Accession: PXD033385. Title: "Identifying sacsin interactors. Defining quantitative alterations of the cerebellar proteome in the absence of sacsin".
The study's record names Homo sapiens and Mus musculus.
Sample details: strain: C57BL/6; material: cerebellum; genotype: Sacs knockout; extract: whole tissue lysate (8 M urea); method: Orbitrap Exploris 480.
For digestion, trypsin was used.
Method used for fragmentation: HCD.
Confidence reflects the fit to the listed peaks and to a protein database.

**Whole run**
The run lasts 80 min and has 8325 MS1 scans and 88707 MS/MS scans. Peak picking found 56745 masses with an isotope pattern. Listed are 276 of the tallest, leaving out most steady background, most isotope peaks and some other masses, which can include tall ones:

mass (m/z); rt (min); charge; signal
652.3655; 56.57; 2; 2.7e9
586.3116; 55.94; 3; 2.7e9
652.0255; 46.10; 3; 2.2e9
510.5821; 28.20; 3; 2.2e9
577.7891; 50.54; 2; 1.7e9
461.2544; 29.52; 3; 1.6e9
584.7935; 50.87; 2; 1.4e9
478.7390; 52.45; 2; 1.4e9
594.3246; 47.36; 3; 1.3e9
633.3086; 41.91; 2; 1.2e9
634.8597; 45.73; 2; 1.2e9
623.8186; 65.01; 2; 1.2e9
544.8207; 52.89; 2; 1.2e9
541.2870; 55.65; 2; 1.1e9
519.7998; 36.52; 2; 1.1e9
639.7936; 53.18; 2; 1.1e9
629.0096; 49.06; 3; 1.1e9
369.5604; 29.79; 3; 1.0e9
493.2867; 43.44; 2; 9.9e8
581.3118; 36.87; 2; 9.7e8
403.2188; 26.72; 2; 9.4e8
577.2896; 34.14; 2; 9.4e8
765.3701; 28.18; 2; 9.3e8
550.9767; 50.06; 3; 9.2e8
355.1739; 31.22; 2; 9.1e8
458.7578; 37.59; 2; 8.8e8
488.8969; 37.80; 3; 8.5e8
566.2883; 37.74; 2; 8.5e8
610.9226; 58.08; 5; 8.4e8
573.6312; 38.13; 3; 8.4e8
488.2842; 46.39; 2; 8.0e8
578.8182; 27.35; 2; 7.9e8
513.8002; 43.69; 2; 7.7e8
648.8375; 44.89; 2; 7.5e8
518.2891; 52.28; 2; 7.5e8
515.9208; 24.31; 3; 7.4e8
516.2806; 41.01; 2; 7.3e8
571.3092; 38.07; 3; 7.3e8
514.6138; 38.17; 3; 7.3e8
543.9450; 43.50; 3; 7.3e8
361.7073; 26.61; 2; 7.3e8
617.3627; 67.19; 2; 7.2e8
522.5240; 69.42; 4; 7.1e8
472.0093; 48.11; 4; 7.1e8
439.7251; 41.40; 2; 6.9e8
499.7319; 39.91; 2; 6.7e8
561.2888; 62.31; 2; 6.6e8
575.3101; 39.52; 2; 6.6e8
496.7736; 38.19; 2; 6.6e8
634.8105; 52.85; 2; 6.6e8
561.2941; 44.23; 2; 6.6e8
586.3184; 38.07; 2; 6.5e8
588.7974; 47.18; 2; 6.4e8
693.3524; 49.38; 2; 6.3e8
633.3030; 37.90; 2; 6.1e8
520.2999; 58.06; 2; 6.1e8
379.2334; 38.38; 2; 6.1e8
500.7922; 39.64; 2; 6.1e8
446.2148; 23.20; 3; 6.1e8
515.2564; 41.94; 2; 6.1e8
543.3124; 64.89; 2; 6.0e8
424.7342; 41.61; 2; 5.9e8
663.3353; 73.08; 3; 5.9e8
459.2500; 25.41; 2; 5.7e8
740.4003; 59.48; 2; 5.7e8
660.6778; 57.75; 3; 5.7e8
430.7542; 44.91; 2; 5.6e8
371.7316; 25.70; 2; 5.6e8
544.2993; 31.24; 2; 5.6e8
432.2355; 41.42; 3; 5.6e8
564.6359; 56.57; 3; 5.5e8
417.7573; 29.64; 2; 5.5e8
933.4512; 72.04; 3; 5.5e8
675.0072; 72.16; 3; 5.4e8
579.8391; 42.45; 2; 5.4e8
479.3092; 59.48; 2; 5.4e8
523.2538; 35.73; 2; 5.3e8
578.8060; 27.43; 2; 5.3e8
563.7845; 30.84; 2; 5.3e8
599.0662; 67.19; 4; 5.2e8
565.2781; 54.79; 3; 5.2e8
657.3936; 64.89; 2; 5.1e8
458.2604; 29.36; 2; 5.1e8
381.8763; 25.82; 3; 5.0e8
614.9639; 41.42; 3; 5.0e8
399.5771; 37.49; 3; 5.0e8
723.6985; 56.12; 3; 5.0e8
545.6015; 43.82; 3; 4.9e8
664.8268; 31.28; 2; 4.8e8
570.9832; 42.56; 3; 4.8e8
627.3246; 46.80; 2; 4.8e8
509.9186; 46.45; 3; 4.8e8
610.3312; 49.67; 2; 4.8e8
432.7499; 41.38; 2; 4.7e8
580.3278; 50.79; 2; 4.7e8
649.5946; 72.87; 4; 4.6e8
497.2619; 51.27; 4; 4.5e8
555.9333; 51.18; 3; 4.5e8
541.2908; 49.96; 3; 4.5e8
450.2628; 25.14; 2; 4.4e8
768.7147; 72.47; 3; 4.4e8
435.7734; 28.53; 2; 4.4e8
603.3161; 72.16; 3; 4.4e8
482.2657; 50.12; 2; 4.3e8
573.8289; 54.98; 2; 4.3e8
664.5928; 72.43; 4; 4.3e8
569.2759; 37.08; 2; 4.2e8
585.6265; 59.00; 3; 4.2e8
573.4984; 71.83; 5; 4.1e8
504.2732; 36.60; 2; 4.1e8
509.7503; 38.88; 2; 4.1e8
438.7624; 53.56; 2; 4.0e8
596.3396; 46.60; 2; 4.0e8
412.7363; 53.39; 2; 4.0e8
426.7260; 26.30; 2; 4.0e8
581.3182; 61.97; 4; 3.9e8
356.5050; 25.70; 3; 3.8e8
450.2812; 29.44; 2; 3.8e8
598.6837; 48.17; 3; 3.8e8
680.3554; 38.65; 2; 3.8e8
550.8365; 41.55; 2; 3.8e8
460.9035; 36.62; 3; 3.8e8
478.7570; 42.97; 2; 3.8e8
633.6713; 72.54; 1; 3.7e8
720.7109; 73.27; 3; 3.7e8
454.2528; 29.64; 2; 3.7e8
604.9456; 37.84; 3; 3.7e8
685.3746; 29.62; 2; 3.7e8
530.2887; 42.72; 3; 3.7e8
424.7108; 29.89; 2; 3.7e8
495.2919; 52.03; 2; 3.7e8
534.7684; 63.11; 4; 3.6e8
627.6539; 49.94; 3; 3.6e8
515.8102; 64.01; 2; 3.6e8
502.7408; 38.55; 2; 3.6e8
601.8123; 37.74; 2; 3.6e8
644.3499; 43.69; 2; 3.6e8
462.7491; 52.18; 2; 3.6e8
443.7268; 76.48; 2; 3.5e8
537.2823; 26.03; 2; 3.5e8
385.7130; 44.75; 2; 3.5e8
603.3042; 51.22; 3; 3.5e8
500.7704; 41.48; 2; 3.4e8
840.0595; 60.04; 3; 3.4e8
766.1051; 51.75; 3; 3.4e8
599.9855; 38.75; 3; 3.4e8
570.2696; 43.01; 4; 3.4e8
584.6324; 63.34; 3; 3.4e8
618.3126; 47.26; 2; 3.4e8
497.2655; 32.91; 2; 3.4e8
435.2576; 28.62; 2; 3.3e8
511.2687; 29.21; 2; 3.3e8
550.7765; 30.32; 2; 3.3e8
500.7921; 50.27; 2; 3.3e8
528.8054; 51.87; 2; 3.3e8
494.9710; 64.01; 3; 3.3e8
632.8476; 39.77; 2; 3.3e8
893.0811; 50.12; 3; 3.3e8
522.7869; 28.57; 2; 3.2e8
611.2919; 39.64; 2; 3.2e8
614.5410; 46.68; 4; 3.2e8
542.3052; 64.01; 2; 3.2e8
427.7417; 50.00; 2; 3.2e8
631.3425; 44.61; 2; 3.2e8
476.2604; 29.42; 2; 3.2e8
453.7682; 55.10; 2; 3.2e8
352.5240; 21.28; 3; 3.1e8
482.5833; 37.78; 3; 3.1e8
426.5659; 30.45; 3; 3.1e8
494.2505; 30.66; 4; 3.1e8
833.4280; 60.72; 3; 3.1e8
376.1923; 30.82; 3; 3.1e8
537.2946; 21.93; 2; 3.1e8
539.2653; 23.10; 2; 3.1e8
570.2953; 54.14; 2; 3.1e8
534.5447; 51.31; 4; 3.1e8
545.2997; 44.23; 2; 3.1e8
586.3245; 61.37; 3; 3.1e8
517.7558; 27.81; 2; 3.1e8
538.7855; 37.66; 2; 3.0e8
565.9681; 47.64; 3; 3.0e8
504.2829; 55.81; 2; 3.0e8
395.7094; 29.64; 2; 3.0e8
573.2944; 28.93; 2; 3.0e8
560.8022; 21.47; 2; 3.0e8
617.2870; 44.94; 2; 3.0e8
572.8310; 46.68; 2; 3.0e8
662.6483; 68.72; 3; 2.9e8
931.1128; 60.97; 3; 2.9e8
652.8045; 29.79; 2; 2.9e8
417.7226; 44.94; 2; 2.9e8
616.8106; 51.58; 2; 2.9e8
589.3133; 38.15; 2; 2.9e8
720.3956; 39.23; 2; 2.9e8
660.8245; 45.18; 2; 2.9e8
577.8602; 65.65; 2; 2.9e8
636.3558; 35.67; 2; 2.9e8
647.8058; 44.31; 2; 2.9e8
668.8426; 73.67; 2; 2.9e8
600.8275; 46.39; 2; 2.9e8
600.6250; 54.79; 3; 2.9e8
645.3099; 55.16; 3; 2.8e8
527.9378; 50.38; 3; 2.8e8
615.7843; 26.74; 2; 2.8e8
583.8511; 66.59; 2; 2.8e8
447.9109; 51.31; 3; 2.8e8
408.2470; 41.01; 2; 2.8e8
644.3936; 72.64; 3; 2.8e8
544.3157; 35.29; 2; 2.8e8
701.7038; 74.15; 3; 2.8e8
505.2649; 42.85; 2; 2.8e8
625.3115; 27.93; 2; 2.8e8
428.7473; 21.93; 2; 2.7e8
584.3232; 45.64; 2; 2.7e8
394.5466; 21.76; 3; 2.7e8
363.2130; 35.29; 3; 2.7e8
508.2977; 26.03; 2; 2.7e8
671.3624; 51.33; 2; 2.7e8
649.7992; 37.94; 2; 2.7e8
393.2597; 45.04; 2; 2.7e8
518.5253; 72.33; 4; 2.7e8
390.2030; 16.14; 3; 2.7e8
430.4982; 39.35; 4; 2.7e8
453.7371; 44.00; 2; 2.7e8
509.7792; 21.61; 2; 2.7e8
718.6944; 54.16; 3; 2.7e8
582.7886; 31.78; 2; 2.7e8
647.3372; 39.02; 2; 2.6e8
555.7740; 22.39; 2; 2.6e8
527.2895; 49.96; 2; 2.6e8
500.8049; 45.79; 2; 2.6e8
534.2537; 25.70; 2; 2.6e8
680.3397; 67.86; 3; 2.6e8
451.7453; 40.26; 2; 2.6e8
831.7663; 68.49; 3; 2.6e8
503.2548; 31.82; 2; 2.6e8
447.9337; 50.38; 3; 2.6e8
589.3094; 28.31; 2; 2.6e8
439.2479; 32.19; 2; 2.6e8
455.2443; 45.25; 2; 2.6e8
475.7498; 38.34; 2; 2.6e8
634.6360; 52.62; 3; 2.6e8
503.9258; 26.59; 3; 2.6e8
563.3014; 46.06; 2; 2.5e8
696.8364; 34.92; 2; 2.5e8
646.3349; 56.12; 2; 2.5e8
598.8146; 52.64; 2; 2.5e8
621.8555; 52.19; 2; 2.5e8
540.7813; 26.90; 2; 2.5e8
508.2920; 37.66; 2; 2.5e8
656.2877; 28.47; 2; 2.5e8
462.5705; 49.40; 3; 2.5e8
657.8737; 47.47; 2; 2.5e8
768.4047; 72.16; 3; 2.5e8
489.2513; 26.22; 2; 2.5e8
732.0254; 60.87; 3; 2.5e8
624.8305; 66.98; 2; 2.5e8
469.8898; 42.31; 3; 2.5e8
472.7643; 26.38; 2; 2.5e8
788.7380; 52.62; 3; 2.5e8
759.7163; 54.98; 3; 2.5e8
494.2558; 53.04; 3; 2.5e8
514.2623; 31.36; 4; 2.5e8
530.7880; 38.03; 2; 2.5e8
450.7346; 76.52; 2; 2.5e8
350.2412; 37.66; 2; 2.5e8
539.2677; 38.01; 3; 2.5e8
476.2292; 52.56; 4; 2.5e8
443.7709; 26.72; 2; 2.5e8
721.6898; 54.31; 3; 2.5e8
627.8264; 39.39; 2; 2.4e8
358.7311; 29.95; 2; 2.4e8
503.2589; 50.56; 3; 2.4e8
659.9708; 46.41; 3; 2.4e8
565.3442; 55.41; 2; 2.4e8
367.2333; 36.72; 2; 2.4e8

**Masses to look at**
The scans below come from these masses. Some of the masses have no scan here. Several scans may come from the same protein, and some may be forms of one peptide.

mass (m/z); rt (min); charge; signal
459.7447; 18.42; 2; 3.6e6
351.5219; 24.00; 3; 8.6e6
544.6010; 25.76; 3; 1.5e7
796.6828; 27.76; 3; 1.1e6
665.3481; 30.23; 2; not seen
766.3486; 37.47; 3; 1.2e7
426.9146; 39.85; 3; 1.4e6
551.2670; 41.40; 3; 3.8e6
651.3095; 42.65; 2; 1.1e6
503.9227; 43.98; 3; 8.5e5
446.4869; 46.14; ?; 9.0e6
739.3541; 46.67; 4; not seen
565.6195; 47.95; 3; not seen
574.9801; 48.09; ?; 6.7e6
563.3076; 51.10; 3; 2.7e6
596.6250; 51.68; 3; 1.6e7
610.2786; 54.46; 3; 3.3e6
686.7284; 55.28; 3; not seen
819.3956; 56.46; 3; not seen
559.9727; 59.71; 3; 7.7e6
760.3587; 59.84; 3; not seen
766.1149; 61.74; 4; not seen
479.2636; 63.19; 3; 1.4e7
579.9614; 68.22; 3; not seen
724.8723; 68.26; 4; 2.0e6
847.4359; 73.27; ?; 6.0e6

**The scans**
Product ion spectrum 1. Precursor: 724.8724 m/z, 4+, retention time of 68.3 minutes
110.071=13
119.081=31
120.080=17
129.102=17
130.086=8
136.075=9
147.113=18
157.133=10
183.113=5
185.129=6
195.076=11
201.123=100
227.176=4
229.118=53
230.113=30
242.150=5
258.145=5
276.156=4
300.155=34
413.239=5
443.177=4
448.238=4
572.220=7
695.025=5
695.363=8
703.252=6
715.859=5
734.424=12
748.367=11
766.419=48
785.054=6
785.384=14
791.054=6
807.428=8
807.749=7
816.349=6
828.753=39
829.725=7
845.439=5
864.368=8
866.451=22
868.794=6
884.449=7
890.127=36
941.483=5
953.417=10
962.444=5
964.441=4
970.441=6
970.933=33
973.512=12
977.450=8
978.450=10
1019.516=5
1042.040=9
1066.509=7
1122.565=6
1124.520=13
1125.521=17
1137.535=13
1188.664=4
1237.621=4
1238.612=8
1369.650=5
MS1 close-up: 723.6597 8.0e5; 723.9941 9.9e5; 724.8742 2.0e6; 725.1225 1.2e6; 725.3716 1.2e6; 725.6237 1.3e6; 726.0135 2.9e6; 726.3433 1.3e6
Peak identities: H immonium at 110.07; F immonium at 120.08; y1-H2O at 129.10; y1-NH3 at 130.09; y1 at 147.11; internal LA-CO at 157.13; internal LA at 185.13; a2 at 201.12; internal IL at 227.18; b2 at 229.12; internal LQ at 242.15; y2-H2O at 258.15; y2 at 276.16; b3 at 300.16; b4 at 413.24; y4 at 448.24; y19+++ at 695.03; y19+++ 13C at 695.36; y14-CH4SO++ at 734.42; y20+++ at 748.37; y14++ at 766.42; y21+++ at 791.05; y22+++ at 828.75; y23+++ at 866.45; y24+++ at 890.13; y18++ at 973.51; y19++ at 1042.04; b10 at 1137.54; y11 at 1188.66
Putative peptide: DLAILQC(cam)HGELDPM(ox)VPVRFGALTAEK [99%]
Protein: Acyl-protein thioesterase 2 (Lypla2, Q9WTL7)

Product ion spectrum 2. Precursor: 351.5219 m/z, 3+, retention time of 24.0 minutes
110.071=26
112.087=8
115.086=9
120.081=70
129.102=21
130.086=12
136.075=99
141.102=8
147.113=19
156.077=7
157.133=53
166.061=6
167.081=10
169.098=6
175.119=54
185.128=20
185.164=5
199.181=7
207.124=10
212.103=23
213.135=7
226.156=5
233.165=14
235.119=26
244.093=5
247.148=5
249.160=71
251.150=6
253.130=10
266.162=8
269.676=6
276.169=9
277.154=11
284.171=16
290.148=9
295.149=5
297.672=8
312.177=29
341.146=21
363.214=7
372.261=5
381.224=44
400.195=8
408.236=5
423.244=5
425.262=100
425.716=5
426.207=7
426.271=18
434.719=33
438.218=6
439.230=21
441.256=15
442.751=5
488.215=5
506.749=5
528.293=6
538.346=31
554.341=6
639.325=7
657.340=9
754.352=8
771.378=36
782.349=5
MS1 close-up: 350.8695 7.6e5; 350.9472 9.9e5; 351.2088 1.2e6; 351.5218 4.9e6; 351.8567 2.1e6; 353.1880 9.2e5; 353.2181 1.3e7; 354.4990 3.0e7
Peak identities: H immonium at 110.07; F immonium at 120.08; y1-H2O at 129.10; y1-NH3 at 130.09; y1 at 147.11; a2 at 157.13; b2 at 185.13; y2-H2O at 266.16; y2 at 284.17; y7+++ at 290.15; internal PNE at 341.15; y3-H2O at 363.21; y3 at 381.22; y7-H2O++ at 425.72; y7-NH3++ at 426.21; y7++ at 434.72; internal PNEF at 488.22; y4 at 528.29; y5-H2O at 639.33; y5 at 657.34; y6-NH3 at 754.35; y6 at 771.38
Putative peptide: LAPNEFPHK [99%]
Protein: Sorting nexin-27 (Snx27, Q3UHD6)

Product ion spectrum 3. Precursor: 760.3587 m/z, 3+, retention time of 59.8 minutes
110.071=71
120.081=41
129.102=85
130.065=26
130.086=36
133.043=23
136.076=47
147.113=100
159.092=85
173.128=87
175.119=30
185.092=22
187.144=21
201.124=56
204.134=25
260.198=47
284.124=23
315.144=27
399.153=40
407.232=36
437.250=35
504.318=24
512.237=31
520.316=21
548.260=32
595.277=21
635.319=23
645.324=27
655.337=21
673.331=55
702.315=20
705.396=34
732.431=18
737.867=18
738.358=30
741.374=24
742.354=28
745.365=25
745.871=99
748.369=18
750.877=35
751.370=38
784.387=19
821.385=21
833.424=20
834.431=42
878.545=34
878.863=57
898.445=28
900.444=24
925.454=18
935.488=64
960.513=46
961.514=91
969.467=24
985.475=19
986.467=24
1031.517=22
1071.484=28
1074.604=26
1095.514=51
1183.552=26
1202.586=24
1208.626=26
Peak identities: y1-H2O at 129.10; y1-NH3 at 130.09; C(cam) immonium at 133.04; y1 at 147.11; W immonium at 159.09; y2 at 260.20; internal PAD at 284.12; b2 at 315.14; internal PADD at 399.15; y3 at 407.23; internal PADDL at 512.24; y4 at 520.32; y9++ at 548.26; b6 at 673.33; y6 at 705.40; y7 at 834.43; y8 at 935.49; y9-CH4SO at 1031.52; b10 at 1071.48; y9 at 1095.51
Putative peptide: WQASSLPADDLC(cam)TENAIM(ox)LK [99%]
Protein: Cytoplasmic dynein 1 heavy chain 1 (Dync1h1, Q9JHU4)

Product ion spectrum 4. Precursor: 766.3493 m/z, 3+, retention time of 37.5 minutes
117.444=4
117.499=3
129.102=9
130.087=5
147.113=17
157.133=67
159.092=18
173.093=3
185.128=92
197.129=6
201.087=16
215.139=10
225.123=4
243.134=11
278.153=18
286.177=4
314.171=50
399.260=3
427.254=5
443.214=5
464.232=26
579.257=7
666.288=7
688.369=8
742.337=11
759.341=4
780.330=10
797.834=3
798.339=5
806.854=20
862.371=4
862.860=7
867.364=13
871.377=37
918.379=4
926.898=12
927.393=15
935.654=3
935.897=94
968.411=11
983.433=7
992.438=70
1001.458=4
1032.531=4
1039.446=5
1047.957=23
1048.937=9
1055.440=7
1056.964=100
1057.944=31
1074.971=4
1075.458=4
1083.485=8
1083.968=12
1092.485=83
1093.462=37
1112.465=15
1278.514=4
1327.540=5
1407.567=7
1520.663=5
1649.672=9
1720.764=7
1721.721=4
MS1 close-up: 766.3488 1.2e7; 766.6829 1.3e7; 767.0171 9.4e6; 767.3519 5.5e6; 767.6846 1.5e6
Peak identities: y1-H2O at 129.10; y1-NH3 at 130.09; y1 at 147.11; a2 at 157.13; W immonium at 159.09; internal AE-CO at 173.09; b2 at 185.13; internal AE at 201.09; internal EL-CO at 215.14; internal EL-H2O at 225.12; internal EL at 243.13; y2 at 278.15; a3 at 286.18; b3 at 314.17; a4 at 399.26; b4 at 427.25; internal AELE at 443.21; y3 at 464.23; y4 at 579.26; y5 at 666.29; y13++ at 742.34; y6 at 780.33; y14-NH3++ at 798.34; y14++ at 806.85; y15-H2O++ at 862.37; y15-NH3++ at 862.86; y7 at 867.36; y15++ at 871.38; y16-H2O++ at 926.90; y16-NH3++ at 927.39; y16++ at 935.90; y8 at 968.41; y17-H2O++ at 983.43; y17++ at 992.44; y18-H2O++ at 1047.96; y9 at 1055.44; y18++ at 1056.96; y19-H2O++ at 1083.49; y19-NH3++ at 1083.97; y19++ at 1092.49; y10 at 1112.47; y12 at 1327.54
Putative peptide: IAELEEERSQGSTSNSDWMK [99%]
Protein: Microtubule-associated protein 1B (Map1b, P14873)

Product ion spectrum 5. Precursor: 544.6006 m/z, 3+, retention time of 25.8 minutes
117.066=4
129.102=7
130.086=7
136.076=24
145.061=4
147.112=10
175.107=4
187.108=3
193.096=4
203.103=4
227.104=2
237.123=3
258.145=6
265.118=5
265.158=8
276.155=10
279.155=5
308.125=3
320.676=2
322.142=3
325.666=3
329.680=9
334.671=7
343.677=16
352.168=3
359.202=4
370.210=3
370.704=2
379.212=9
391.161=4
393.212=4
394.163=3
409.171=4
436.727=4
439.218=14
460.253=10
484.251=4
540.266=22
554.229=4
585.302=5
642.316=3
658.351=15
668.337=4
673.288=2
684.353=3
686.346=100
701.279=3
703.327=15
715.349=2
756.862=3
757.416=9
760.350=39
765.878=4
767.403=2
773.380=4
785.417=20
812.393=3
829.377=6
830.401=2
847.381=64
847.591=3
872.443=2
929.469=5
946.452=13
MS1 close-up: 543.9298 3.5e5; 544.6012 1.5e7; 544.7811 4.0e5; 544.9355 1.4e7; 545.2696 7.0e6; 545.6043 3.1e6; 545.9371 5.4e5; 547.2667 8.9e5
Peak identities: internal SG-CO at 117.07; y1-H2O at 129.10; y1-NH3 at 130.09; Y immonium at 136.08; internal SG at 145.06; y1 at 147.11; a2 at 175.11; internal VS at 187.11; b2 at 203.10; internal PE at 227.10; internal YT-CO at 237.12; y2-H2O at 258.15; internal YT at 265.12; y2 at 276.16; b5++ at 279.16; internal SGY at 308.13; internal GYT at 322.14; b6-H2O++ at 334.67; b6++ at 343.68; y5++ at 352.17; b3 at 359.20; b7++ at 393.21; internal TYE at 394.16; internal SGYT at 409.17; b8++ at 436.73; y3 at 439.22; b4 at 460.25; internal RTPE at 484.25; y4 at 540.27; a6 at 658.35; b6-H2O at 668.34; b6 at 686.35; y5 at 703.33; y12++ at 715.35; y13-H2O++ at 756.86; a7 at 757.42; y6 at 760.35; y13++ at 765.88; b7-H2O at 767.40; b7 at 785.42; y7-H2O at 829.38; y7 at 847.38; b8 at 872.44; b9 at 929.47; y8 at 946.45
Putative peptide: TTRTPEVSGYTYEK [99%]
Protein: Microtubule-associated protein 1B (Map1b, P14873)

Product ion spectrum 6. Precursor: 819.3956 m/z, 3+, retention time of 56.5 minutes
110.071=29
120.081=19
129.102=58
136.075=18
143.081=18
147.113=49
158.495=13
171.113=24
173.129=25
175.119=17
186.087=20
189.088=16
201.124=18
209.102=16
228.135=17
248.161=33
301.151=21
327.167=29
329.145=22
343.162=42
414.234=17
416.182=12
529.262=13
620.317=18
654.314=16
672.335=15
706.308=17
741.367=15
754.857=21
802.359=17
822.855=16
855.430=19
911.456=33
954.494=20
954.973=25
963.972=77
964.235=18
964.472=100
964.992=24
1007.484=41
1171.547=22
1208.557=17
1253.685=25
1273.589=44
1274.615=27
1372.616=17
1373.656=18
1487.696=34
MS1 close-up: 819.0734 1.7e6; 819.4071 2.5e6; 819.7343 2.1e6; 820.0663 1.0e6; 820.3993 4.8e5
Peak identities: F immonium at 120.08; y1-H2O at 129.10; y1 at 147.11; b2 at 171.11; b3 at 228.14; y2 at 248.16; internal PTQ at 327.17; internal GGDV at 329.15; b4 at 343.16; b6 at 529.26; y5 at 620.32; b9 at 855.43; y8 at 911.46; y17-H2O++ at 954.97; y17++ at 963.97; y17++ 13C at 964.47; y18++ at 1007.48; y22++ at 1171.55; y11 at 1273.59; y13 at 1487.70
Putative peptide: LGGDVSPTQIDVSQFGSFKEDTK picked at isotope +1 [75%] / LGGDVSPTQ(deam)IDVSQFGSFKEDTK [10%] / other [15%]
Protein: Microtubule-associated protein 1B (Map1b, P14873)

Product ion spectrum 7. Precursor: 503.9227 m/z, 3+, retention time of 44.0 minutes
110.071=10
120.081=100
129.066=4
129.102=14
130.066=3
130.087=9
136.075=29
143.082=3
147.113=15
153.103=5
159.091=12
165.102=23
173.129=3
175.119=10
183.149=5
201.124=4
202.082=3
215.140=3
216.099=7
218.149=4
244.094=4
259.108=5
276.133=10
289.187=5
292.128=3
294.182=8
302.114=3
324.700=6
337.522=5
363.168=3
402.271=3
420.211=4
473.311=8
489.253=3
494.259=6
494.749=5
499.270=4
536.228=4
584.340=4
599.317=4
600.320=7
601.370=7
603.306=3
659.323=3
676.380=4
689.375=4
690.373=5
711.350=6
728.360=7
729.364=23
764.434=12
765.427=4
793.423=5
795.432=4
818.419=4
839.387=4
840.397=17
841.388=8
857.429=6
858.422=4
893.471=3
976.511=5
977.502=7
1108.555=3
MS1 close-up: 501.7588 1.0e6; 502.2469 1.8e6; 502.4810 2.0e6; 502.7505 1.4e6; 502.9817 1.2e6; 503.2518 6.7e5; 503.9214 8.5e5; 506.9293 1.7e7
Peak identities: y1-H2O at 129.10; y1-NH3 at 130.09; Y immonium at 136.08; y1 at 147.11; y2-NH3 at 201.12; b2 at 202.08; y2 at 218.15; y3 at 289.19; y4 at 402.27; y5 at 473.31; y6-NH3 at 584.34; y6 at 601.37; y7 at 764.43
Putative peptide: NSTTDQVYQAIAAK [99%]
Protein: Sorting nexin-27 (Snx27, Q3UHD6)

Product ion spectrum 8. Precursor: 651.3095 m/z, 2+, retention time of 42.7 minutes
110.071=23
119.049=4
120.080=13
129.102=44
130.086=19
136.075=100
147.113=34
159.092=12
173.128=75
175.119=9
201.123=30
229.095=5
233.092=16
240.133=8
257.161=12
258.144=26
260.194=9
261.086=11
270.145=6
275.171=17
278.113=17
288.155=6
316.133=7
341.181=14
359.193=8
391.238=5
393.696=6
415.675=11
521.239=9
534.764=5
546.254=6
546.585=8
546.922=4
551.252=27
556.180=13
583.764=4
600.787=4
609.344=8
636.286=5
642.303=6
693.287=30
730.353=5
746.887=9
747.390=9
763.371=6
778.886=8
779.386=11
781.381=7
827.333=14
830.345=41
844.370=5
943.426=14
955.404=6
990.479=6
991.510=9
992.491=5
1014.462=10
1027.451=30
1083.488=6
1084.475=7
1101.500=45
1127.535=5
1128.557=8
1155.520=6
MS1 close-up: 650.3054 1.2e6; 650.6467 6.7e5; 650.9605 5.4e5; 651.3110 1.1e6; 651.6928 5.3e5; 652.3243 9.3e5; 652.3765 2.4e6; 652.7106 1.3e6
Peak identities: H immonium at 110.07; y1-H2O at 129.10; y1-NH3 at 130.09; y1 at 147.11; a2 at 173.13; b2 at 201.12; y2-H2O at 257.16; y2-NH3 at 258.14; b3-H2O at 270.15; y2 at 275.17; b3 at 288.16; b4-H2O at 341.18; b4 at 359.19; y7++ at 415.68; y4 at 521.24; y10++ at 551.25; y11++ at 600.79; p-H2O++ at 642.30; y6 at 693.29; b8-H2O at 763.37; b8 at 781.38; y7 at 830.35; y8 at 943.43; y9 at 1014.46; b10 at 1027.45; y10-H2O at 1083.49; y10-NH3 at 1084.48; y10 at 1101.50
Putative peptide: TVSALHGDMDQK [99%]
Protein: Eukaryotic initiation factor 4A-II (Eif4a2, P10630)

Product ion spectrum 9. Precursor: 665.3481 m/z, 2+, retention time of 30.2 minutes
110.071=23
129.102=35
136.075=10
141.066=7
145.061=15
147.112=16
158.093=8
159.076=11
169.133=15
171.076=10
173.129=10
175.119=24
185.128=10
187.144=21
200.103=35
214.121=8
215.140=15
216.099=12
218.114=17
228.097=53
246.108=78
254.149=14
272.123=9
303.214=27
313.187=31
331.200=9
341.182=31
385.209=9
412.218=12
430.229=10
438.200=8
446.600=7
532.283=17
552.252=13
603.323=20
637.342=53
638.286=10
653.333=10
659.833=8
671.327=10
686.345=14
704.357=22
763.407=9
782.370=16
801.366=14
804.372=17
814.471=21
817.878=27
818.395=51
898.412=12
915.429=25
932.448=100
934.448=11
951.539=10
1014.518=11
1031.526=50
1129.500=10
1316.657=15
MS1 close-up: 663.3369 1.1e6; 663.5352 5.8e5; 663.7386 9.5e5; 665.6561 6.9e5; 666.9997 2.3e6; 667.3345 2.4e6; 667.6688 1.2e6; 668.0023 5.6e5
Peak identities: no ion series assigned
Putative peptide: not identified

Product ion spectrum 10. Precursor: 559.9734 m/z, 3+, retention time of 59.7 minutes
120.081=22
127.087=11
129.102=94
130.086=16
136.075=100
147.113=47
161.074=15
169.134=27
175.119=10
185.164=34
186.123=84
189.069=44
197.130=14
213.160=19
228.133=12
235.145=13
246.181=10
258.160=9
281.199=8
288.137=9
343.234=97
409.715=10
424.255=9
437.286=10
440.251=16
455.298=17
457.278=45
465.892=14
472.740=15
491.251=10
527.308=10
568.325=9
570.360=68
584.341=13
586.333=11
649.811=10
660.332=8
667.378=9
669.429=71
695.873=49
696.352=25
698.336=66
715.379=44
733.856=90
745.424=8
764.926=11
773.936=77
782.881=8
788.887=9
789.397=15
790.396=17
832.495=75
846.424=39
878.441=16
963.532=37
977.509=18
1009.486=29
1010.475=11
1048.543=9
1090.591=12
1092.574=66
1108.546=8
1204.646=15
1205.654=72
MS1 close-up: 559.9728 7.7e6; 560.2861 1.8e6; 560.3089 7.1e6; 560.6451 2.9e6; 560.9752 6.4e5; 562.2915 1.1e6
Peak identities: y1-H2O at 129.10; y1-NH3 at 130.09; Y immonium at 136.08; y1 at 147.11; a2 at 161.07; internal PV-CO at 169.13; internal VL-CO at 185.16; internal GK at 186.12; b2 at 189.07; internal PV at 197.13; internal VL at 213.16; internal LN at 228.13; y2 at 246.18; b3 at 288.14; y3 at 343.23; internal VLNP at 424.26; y4-NH3 at 440.25; y4 at 457.28; b6-H2O at 568.33; y5 at 570.36; b6 at 586.33; y11++ at 667.38; y6 at 669.43; b7 at 715.38; y13++ at 745.42; y14-H2O++ at 764.93; y14++ at 773.94; y7 at 832.50; b8 at 846.42; y8 at 963.53; b9 at 1009.49; y9 at 1092.57; b10 at 1108.55; y10 at 1205.65
Putative peptide: MGVGKLEMYVLNPVK [99%]
Protein: Microtubule-associated protein 1B (Map1b, P14873)

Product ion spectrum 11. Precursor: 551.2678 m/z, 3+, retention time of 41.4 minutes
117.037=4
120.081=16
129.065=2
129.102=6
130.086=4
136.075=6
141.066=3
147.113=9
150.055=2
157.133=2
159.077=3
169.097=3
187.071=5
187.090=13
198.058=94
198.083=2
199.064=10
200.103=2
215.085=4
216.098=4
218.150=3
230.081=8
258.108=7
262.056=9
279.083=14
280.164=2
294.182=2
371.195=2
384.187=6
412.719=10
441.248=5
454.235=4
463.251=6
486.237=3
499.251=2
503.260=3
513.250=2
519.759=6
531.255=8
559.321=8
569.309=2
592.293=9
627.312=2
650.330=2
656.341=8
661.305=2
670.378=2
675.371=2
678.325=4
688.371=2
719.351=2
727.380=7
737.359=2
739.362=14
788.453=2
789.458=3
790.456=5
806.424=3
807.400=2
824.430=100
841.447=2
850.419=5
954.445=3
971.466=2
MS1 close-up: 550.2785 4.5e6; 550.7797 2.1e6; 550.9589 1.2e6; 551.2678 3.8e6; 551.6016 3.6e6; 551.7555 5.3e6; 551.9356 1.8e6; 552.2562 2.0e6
Peak identities: F immonium at 120.08; y1-H2O at 129.10; y1-NH3 at 130.09; y1 at 147.11; a2 at 159.08; b2 at 187.07; y2 at 218.15; b3 at 258.11; b4 at 371.20; y5 at 463.25; b5 at 499.25; y10++ at 513.25; y6 at 592.29; b7 at 627.31; y7 at 739.36; y9 at 954.45
Putative peptide: ADALQAGASQFESSAAK [99%]
Protein: Vesicle-associated membrane protein 1 (Vamp1, Q62442)

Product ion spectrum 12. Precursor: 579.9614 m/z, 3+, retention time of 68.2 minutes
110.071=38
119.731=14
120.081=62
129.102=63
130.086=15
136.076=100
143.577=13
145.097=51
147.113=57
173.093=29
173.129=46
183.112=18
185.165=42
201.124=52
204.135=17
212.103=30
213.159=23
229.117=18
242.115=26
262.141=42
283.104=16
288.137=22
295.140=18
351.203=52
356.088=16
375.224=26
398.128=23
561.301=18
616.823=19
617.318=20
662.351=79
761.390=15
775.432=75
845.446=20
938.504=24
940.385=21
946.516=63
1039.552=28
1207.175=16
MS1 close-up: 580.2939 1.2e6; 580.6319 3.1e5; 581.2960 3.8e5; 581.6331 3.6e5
Peak identities: y1-H2O at 129.10; y1-NH3 at 130.09; Y immonium at 136.08; a2 at 145.10; y1 at 147.11; b2 at 173.09; internal SI-CO at 173.13; internal SI-H2O at 183.11; internal SI at 201.12; internal PN at 212.10; internal ID at 229.12; b3-H2O at 242.12; y2 at 262.14; internal TW at 288.14; y3 at 375.22; y4 at 561.30; y10-H2O++ at 616.82; y10-NH3++ at 617.32; y5 at 662.35; y6 at 775.43; y7 at 938.50; y8 at 1039.55
Putative peptide: ATSIDPNTYITWIDK [99%]
Protein: Cytoplasmic dynein 1 heavy chain 1 (Dync1h1, Q9JHU4)

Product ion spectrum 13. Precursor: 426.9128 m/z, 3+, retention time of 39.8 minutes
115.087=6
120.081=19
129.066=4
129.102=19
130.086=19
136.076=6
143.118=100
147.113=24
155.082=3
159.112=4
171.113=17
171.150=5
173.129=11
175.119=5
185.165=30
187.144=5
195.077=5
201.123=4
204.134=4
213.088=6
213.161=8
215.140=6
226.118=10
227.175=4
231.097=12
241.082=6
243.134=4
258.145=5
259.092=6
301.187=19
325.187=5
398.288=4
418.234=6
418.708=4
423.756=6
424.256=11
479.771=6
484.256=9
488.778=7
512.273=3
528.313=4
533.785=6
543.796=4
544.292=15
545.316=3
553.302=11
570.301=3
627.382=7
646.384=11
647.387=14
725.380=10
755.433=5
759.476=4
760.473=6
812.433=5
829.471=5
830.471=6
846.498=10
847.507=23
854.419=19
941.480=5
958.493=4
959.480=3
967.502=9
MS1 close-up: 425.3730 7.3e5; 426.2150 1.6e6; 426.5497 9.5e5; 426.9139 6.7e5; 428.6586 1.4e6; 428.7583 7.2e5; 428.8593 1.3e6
Peak identities: y1-H2O at 129.10; y1-NH3 at 130.09; Y immonium at 136.08; y1 at 147.11; a2 at 185.17; b2 at 213.16; y6-H2O++ at 418.71; y7++ at 484.26; y8++ at 533.79; y5 at 725.38; y6 at 854.42; y7 at 967.50
Putative peptide: LVVLEC(cam)YVRK [99%]
Protein: Sprouty-related, EVH1 domain-containing protein 2 (Spred2, Q924S7)

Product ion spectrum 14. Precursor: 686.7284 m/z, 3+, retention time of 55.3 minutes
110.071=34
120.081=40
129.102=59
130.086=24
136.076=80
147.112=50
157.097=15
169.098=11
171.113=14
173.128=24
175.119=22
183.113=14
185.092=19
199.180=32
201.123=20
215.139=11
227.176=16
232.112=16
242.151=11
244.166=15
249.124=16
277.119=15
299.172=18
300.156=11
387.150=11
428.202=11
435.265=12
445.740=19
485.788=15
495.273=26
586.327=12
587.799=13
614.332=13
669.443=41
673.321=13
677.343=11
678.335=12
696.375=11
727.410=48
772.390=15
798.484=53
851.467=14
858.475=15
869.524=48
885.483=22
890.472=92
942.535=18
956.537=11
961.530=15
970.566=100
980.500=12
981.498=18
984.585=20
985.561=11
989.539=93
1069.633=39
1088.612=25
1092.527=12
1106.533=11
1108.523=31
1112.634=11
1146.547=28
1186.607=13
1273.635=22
Peak identities: y1-H2O at 129.10; y1-NH3 at 130.09; Y immonium at 136.08; y1 at 147.11; internal GL at 171.11; internal VT-CO at 173.13; internal VT-H2O at 183.11; internal VT at 201.12; internal EGL at 300.16; y8++ at 435.27; b7++ at 445.74; y9++ at 485.79; b8++ at 495.27; b10-H2O++ at 586.33; b5 at 614.33; y6 at 669.44; b6 at 727.41; y7 at 798.48; b15++ at 858.48; y8 at 869.52; b7 at 890.47; b17++ at 956.54; y9 at 970.57; b8 at 989.54; y10 at 1069.63; b9 at 1088.61
Putative peptide: NTRLEIYVVTAEGLRPVK [99%]
Protein: DNA damage-binding protein 1 (Ddb1, Q3U1J4)

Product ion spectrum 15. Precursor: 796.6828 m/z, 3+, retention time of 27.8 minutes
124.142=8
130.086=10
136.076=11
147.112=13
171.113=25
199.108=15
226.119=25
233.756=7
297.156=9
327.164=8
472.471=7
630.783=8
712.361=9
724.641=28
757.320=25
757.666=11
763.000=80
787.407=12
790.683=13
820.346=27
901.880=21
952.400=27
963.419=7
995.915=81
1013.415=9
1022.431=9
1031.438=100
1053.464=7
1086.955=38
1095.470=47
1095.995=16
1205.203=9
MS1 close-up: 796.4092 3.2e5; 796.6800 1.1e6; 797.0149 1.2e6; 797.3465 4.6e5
Peak identities: y1-NH3 at 130.09; Y immonium at 136.08; y1 at 147.11; a2 at 171.11; b2 at 199.11; internal PQ at 226.12; internal PQA at 297.16; b3 at 327.16; y10++ at 630.78; y19+++ at 763.00; p-H2O+++ at 790.68; y13++ at 820.35; y14++ at 901.88; y15++ at 952.40; y16++ at 995.92; y17-H2O++ at 1022.43; y17++ at 1031.44; y18-NH3++ at 1086.96; y18++ at 1095.47
Putative peptide: TPQASTYSYETSDRC(cam)YTTEK [90%]
Protein: Microtubule-associated protein 1B (Map1b, P14873)

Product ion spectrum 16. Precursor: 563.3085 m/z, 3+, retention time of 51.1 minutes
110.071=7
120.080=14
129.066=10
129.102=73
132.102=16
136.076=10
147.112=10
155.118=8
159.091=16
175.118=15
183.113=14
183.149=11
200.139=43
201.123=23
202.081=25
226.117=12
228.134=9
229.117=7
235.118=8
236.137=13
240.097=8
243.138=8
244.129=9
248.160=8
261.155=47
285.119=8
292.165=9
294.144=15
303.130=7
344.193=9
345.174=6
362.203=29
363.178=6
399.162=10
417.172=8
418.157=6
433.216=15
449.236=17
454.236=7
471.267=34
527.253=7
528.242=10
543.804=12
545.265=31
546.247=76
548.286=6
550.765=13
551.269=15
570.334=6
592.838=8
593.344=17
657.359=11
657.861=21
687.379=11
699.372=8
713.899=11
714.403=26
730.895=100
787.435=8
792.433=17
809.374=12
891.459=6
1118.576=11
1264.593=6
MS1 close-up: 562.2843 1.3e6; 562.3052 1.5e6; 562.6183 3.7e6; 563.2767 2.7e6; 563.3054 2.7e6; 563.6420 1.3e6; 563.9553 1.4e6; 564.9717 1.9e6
Peak identities: Y immonium at 136.08; y1 at 175.12; a2 at 200.14; b2 at 228.13; y4++ at 236.14; y4-NH3 at 454.24; y4 at 471.27; y5 at 570.33; b11++ at 657.86; y11++ at 687.38; y6 at 699.37; y12++ at 730.90; y13++ at 787.44; b9 at 1118.58
Putative peptide: NLSYRLELEVPQAR [99%]
Protein: Plakophilin-4 (Pkp4, Q68FH0)

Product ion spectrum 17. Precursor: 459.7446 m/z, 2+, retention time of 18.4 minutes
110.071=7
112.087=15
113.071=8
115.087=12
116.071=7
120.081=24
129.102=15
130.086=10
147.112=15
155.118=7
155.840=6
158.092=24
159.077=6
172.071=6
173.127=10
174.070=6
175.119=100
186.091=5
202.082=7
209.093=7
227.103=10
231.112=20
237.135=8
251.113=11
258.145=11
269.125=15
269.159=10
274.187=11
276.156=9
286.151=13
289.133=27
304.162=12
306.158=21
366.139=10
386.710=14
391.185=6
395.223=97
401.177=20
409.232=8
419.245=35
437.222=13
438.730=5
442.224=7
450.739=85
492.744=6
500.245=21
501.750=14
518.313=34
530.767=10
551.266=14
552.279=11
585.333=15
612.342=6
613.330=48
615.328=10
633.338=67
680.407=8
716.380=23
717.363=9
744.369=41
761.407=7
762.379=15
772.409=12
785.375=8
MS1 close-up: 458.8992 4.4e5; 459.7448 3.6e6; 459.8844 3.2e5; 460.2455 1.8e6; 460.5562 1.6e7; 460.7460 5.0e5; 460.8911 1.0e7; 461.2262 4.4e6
Peak identities: R-NH3 immonium at 112.09; y1-NH3 at 158.09; y1 at 175.12; b2-NH3 at 269.13; b2 at 286.15; y2-NH3 at 289.13; y2 at 306.16; y6-NH3++ at 386.71; y6++ at 395.22; b3 at 401.18; y3 at 419.25; p-H2O++ at 450.74; b4 at 500.25; y4 at 518.31; a5 at 585.33; b5 at 613.33; y5-H2O at 615.33; y5 at 633.34; a6 at 716.38; b6 at 744.37; y6-NH3 at 772.41
Putative peptide: ERDVIMR [99%]
Protein: Eukaryotic initiation factor 4A-II (Eif4a2, P10630) (or a close relative)

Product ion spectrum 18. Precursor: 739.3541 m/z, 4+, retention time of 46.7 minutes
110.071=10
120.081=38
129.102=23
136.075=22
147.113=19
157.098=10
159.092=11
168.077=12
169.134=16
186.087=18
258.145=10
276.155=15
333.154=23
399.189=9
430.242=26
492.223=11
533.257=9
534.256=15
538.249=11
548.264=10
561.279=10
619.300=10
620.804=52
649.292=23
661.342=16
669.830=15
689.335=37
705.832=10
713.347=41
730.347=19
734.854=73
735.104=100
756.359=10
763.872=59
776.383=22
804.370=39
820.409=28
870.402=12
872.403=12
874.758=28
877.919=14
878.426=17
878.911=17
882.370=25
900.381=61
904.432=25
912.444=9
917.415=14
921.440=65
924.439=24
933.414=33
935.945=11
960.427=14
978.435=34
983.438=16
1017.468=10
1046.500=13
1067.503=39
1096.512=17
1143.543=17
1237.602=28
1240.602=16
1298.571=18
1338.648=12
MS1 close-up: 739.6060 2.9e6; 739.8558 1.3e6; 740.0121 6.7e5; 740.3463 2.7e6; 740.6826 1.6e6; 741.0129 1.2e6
Peak identities: F immonium at 120.08; y1-H2O at 129.10; Y immonium at 136.08; y1 at 147.11; b2-H2O at 168.08; b2 at 186.09; y2-H2O at 258.15; y2 at 276.16; b3 at 333.15; internal PVSD at 399.19; y4 at 533.26; y8++ at 534.26; b10-H2O++ at 548.26; y10++ at 619.30; b12-H2O++ at 649.29; y5 at 661.34; y11++ at 669.83; b13-H2O++ at 705.83; y12++ at 713.35; p-H2O++++ at 734.85; p-NH3++++ at 735.10; b14-H2O++ at 756.36; y13++ at 763.87; y6 at 776.38; y14++ at 820.41; y23+++ at 874.76; y15++ at 877.92; y15++ 13C at 878.43; b17-H2O++ at 878.91; b8-NH3 at 900.38; y7 at 904.43; y16-H2O++ at 912.44; b8 at 917.42; y16++ at 921.44; b18-NH3++ at 935.95; b19-NH3++ at 1017.47; y8 at 1067.50; b10-NH3 at 1096.51; y10 at 1237.60; b12-NH3 at 1298.57; y11 at 1338.65
Putative peptide: QGFPDRESPVSDLTSTGLYQDKQEEK [99%]
Protein: Microtubule-associated protein 1B (Map1b, P14873)
Likely co-fragmented peptide: SPWSNKYDPPLEDGAMPSAR, charge 3, m/z 740.01; its peaks: y4 at 430.24; y5 at 561.28; y8 at 804.37; y9 at 933.41; b8 at 978.44; y10 at 1046.50; y11 at 1143.54; y12 at 1240.60

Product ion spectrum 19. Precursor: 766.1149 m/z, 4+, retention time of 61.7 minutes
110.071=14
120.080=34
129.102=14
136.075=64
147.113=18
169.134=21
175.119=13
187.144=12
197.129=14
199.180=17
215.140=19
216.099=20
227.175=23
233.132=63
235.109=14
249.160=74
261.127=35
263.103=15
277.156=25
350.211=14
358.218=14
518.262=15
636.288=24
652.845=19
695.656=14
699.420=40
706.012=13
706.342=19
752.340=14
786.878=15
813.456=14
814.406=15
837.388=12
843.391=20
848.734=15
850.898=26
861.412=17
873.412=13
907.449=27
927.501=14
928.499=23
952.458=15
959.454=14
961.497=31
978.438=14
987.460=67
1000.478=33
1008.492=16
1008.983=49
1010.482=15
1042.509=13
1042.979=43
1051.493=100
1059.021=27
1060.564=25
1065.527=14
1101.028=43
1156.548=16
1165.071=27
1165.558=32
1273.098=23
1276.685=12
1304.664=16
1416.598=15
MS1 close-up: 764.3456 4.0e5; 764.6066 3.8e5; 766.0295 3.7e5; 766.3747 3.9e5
Peak identities: H immonium at 110.07; y1-H2O at 129.10; Y immonium at 136.08; y1 at 147.11; b2-CH4SO at 197.13; internal SQ at 216.10; a2 at 233.13; b2 at 261.13; b5 at 518.26; y5 at 636.29; y13++ at 786.88; y7 at 837.39; b8-H2O at 843.39; y21+++ at 848.73; y14++ at 850.90; b8 at 861.41; y15++ at 907.45; y16-H2O++ at 978.44; y16++ at 987.46; y17-NH3++ at 1042.98; y17++ at 1051.49; y18++ at 1101.03; b20++ at 1156.55; y19++ at 1165.07
Putative peptide: M(ox)LSAVSQQVQC(cam)IQEALREHSNPNYDK [99%]
Protein: Cytoplasmic dynein 1 heavy chain 1 (Dync1h1, Q9JHU4)

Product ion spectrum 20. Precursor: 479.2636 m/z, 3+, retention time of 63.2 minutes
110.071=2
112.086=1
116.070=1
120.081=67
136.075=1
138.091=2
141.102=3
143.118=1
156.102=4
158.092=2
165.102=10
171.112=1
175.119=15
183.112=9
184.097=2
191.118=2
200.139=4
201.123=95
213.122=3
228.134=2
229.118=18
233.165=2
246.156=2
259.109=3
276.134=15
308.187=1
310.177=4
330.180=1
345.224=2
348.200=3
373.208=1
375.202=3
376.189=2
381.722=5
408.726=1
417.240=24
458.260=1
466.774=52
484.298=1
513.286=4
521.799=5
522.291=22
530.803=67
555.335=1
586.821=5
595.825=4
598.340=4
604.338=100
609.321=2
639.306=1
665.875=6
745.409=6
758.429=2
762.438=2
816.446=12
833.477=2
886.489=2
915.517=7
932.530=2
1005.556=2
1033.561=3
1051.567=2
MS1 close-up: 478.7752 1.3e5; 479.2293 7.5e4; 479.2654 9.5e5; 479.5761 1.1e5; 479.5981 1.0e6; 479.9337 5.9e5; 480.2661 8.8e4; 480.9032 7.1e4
Peak identities: R-NH3 immonium at 112.09; F immonium at 120.08; internal VA-CO at 143.12; y1-NH3 at 158.09; internal VA at 171.11; y1 at 175.12; internal QV-CO at 200.14; a2 at 201.12; internal QV at 228.13; b2 at 229.12; y2 at 246.16; internal FQ at 276.13; y5++ at 308.19; y3 at 345.22; y6-NH3++ at 373.21; internal FQV at 375.20; b3 at 376.19; y6++ at 381.72; y7-NH3++ at 408.73; y7++ at 417.24; y8-NH3++ at 458.26; y8++ at 466.77; y4-NH3 at 484.30; y9-NH3++ at 522.29; y9++ at 530.80; y5-NH3 at 598.34; y10++ at 604.34; y6-NH3 at 745.41; y6 at 762.44; y7-NH3 at 816.45; y7 at 833.48; y8-NH3 at 915.52
Putative peptide: DLFQVAFNRVAR [99%]
Protein: Cytoplasmic dynein 1 heavy chain 1 (Dync1h1, Q9JHU4)

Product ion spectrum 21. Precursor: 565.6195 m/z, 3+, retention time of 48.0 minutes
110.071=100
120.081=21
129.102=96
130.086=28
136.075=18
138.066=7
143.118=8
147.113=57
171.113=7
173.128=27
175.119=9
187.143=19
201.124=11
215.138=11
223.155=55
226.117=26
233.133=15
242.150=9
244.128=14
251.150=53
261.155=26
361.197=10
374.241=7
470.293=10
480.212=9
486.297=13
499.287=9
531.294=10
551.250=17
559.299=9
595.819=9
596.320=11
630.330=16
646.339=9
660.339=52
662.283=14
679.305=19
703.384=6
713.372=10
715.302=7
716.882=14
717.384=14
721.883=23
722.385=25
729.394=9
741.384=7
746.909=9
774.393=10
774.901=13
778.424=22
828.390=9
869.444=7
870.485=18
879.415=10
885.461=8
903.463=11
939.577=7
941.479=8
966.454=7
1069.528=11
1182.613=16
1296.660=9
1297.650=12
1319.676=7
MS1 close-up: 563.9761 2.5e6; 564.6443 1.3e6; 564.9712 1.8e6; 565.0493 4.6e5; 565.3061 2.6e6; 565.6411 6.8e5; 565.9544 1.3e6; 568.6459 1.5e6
Peak identities: y1-H2O at 129.10; y1-NH3 at 130.09; y1 at 147.11; y2-H2O at 244.13; y4 at 480.21; b4 at 499.29; y5 at 551.25; b5 at 630.33; y6-NH3 at 662.28; y6 at 679.31; b6 at 729.39; y8 at 879.42; b8-H2O at 885.46; b8 at 903.46; y9 at 966.45
Putative peptide: KLQEMVSSIQASMDK [99%]
Protein: Deubiquitinating protein VCPIP1 (Vcpip1, Q8CDG3)

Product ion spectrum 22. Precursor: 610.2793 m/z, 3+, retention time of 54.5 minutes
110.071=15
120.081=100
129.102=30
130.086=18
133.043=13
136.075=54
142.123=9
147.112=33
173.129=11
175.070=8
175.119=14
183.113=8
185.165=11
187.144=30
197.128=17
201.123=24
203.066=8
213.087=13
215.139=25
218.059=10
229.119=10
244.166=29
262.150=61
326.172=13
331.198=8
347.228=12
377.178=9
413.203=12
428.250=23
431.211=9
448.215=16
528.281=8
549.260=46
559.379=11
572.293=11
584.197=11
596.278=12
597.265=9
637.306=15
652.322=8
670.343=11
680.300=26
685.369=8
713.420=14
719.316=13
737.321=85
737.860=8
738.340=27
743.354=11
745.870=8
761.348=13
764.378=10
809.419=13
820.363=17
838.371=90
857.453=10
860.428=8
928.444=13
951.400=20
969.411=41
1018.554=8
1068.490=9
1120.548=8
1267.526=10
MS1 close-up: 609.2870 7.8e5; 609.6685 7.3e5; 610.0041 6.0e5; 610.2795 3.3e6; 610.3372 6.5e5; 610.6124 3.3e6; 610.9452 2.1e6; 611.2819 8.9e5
Peak identities: C(cam) immonium at 133.04; internal SI-CO at 173.13; internal DS-CO at 175.07; y1 at 175.12; internal SI-H2O at 183.11; a2 at 187.14; b2-H2O at 197.13; internal SI at 201.12; internal DS at 203.07; b2 at 215.14; internal GC(cam) at 218.06; y2 at 262.15; b3-H2O at 326.17; y3 at 377.18; b4-H2O at 413.20; b4 at 431.21; y4 at 448.22; y5 at 549.26; y6 at 680.30; y7-H2O at 719.32; y7 at 737.32; b7 at 761.35; y8-H2O at 820.36; y8 at 838.37; b8 at 860.43; y9-H2O at 951.40; y9 at 969.41; y10 at 1068.49; y12-H2O at 1267.53
Putative peptide: ITESIGC(cam)VMTGMTADSR [99%]
Protein: Proteasome subunit alpha type-6 (Psma6, Q9QUM9)

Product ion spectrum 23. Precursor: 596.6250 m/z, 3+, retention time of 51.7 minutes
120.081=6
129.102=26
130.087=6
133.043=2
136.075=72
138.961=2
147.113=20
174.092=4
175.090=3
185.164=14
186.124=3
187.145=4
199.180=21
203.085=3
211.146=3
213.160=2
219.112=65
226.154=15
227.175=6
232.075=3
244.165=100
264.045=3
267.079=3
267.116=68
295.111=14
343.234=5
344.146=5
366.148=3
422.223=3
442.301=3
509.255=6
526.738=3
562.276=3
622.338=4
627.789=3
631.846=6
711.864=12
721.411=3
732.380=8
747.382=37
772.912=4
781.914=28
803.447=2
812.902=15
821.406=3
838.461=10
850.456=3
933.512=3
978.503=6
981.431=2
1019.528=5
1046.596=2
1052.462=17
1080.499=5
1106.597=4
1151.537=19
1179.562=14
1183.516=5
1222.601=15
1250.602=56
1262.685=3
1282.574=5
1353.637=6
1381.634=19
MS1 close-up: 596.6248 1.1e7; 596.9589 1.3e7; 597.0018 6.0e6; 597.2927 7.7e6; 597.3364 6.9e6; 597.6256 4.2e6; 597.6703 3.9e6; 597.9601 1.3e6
Peak identities: no ion series assigned
Putative peptide: unidentified
Several fragments fit a peptide of similar m/z: IIVDELKQEVISTSSK, charge 3, m/z 597.00; its peaks: y1 at 147.11; b2 at 227.18; y4 at 422.22; y5 at 509.26; y6 at 622.34; y7 at 721.41; y8 at 850.46

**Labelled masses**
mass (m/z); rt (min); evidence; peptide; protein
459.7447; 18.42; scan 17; ERDVIMR; Eif4a2 (or a close relative)
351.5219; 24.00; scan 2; LAPNEFPHK; Snx27
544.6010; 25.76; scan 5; TTRTPEVSGYTYEK; Map1b
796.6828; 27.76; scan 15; TPQASTYSYETSDRC(cam)YTTEK; Map1b
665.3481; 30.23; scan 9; unassigned; -
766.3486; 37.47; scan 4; IAELEEERSQGSTSNSDWMK; Map1b
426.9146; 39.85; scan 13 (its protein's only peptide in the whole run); LVVLEC(cam)YVRK; Spred2 (rests on one peptide)
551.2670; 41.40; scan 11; ADALQAGASQFESSAAK; Vamp1
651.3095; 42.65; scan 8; TVSALHGDMDQK; Eif4a2
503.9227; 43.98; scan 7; NSTTDQVYQAIAAK; Snx27
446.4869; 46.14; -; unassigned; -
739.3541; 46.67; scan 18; QGFPDRESPVSDLTSTGLYQDKQEEK; Map1b
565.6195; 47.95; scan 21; KLQEMVSSIQASMDK; Vcpip1
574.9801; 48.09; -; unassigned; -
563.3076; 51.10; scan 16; NLSYRLELEVPQAR; Pkp4
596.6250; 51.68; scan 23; unassigned; -
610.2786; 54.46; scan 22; ITESIGC(cam)VMTGMTADSR; Psma6
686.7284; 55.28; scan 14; NTRLEIYVVTAEGLRPVK; Ddb1
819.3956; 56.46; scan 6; LGGDVSPTQIDVSQFGSFKEDTK picked at isotope +1 (modification uncertain); Map1b
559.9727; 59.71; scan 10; MGVGKLEMYVLNPVK; Map1b
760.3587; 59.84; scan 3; WQASSLPADDLC(cam)TENAIM(ox)LK; Dync1h1
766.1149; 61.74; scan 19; M(ox)LSAVSQQVQC(cam)IQEALREHSNPNYDK; Dync1h1
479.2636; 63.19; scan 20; DLFQVAFNRVAR; Dync1h1
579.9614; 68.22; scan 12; ATSIDPNTYITWIDK; Dync1h1
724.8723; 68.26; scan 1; DLAILQC(cam)HGELDPM(ox)VPVRFGALTAEK; Lypla2
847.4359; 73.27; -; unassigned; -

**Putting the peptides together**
- Scans 2 and 7: 2 peptides of Sorting nexin-27 (Snx27, Q3UHD6). These scans cover residues 292-305 and 330-338 of its 539 residues.
- Scans 3, 12, 19 and 20: 4 peptides of Cytoplasmic dynein 1 heavy chain 1 (Dync1h1, Q9JHU4). These scans cover residues 1728-1742, 1965-1990, 3560-3579 and 3860-3871 of its 4644 residues.
- Scans 4, 5, 6, 10, 15 and 18: 6 peptides of Microtubule-associated protein 1B (Map1b, P14873). These scans cover residues 328-347, 415-429, 1431-1456, 1492-1514, 1959-1972 and 2047-2066 of its 2464 residues.
- Scans 8 and 17: 2 peptides of Eukaryotic initiation factor 4A-II (Eif4a2, P10630). These scans cover residues 299-317 of its 407 residues. 1 of the peptides could also come from a close relative.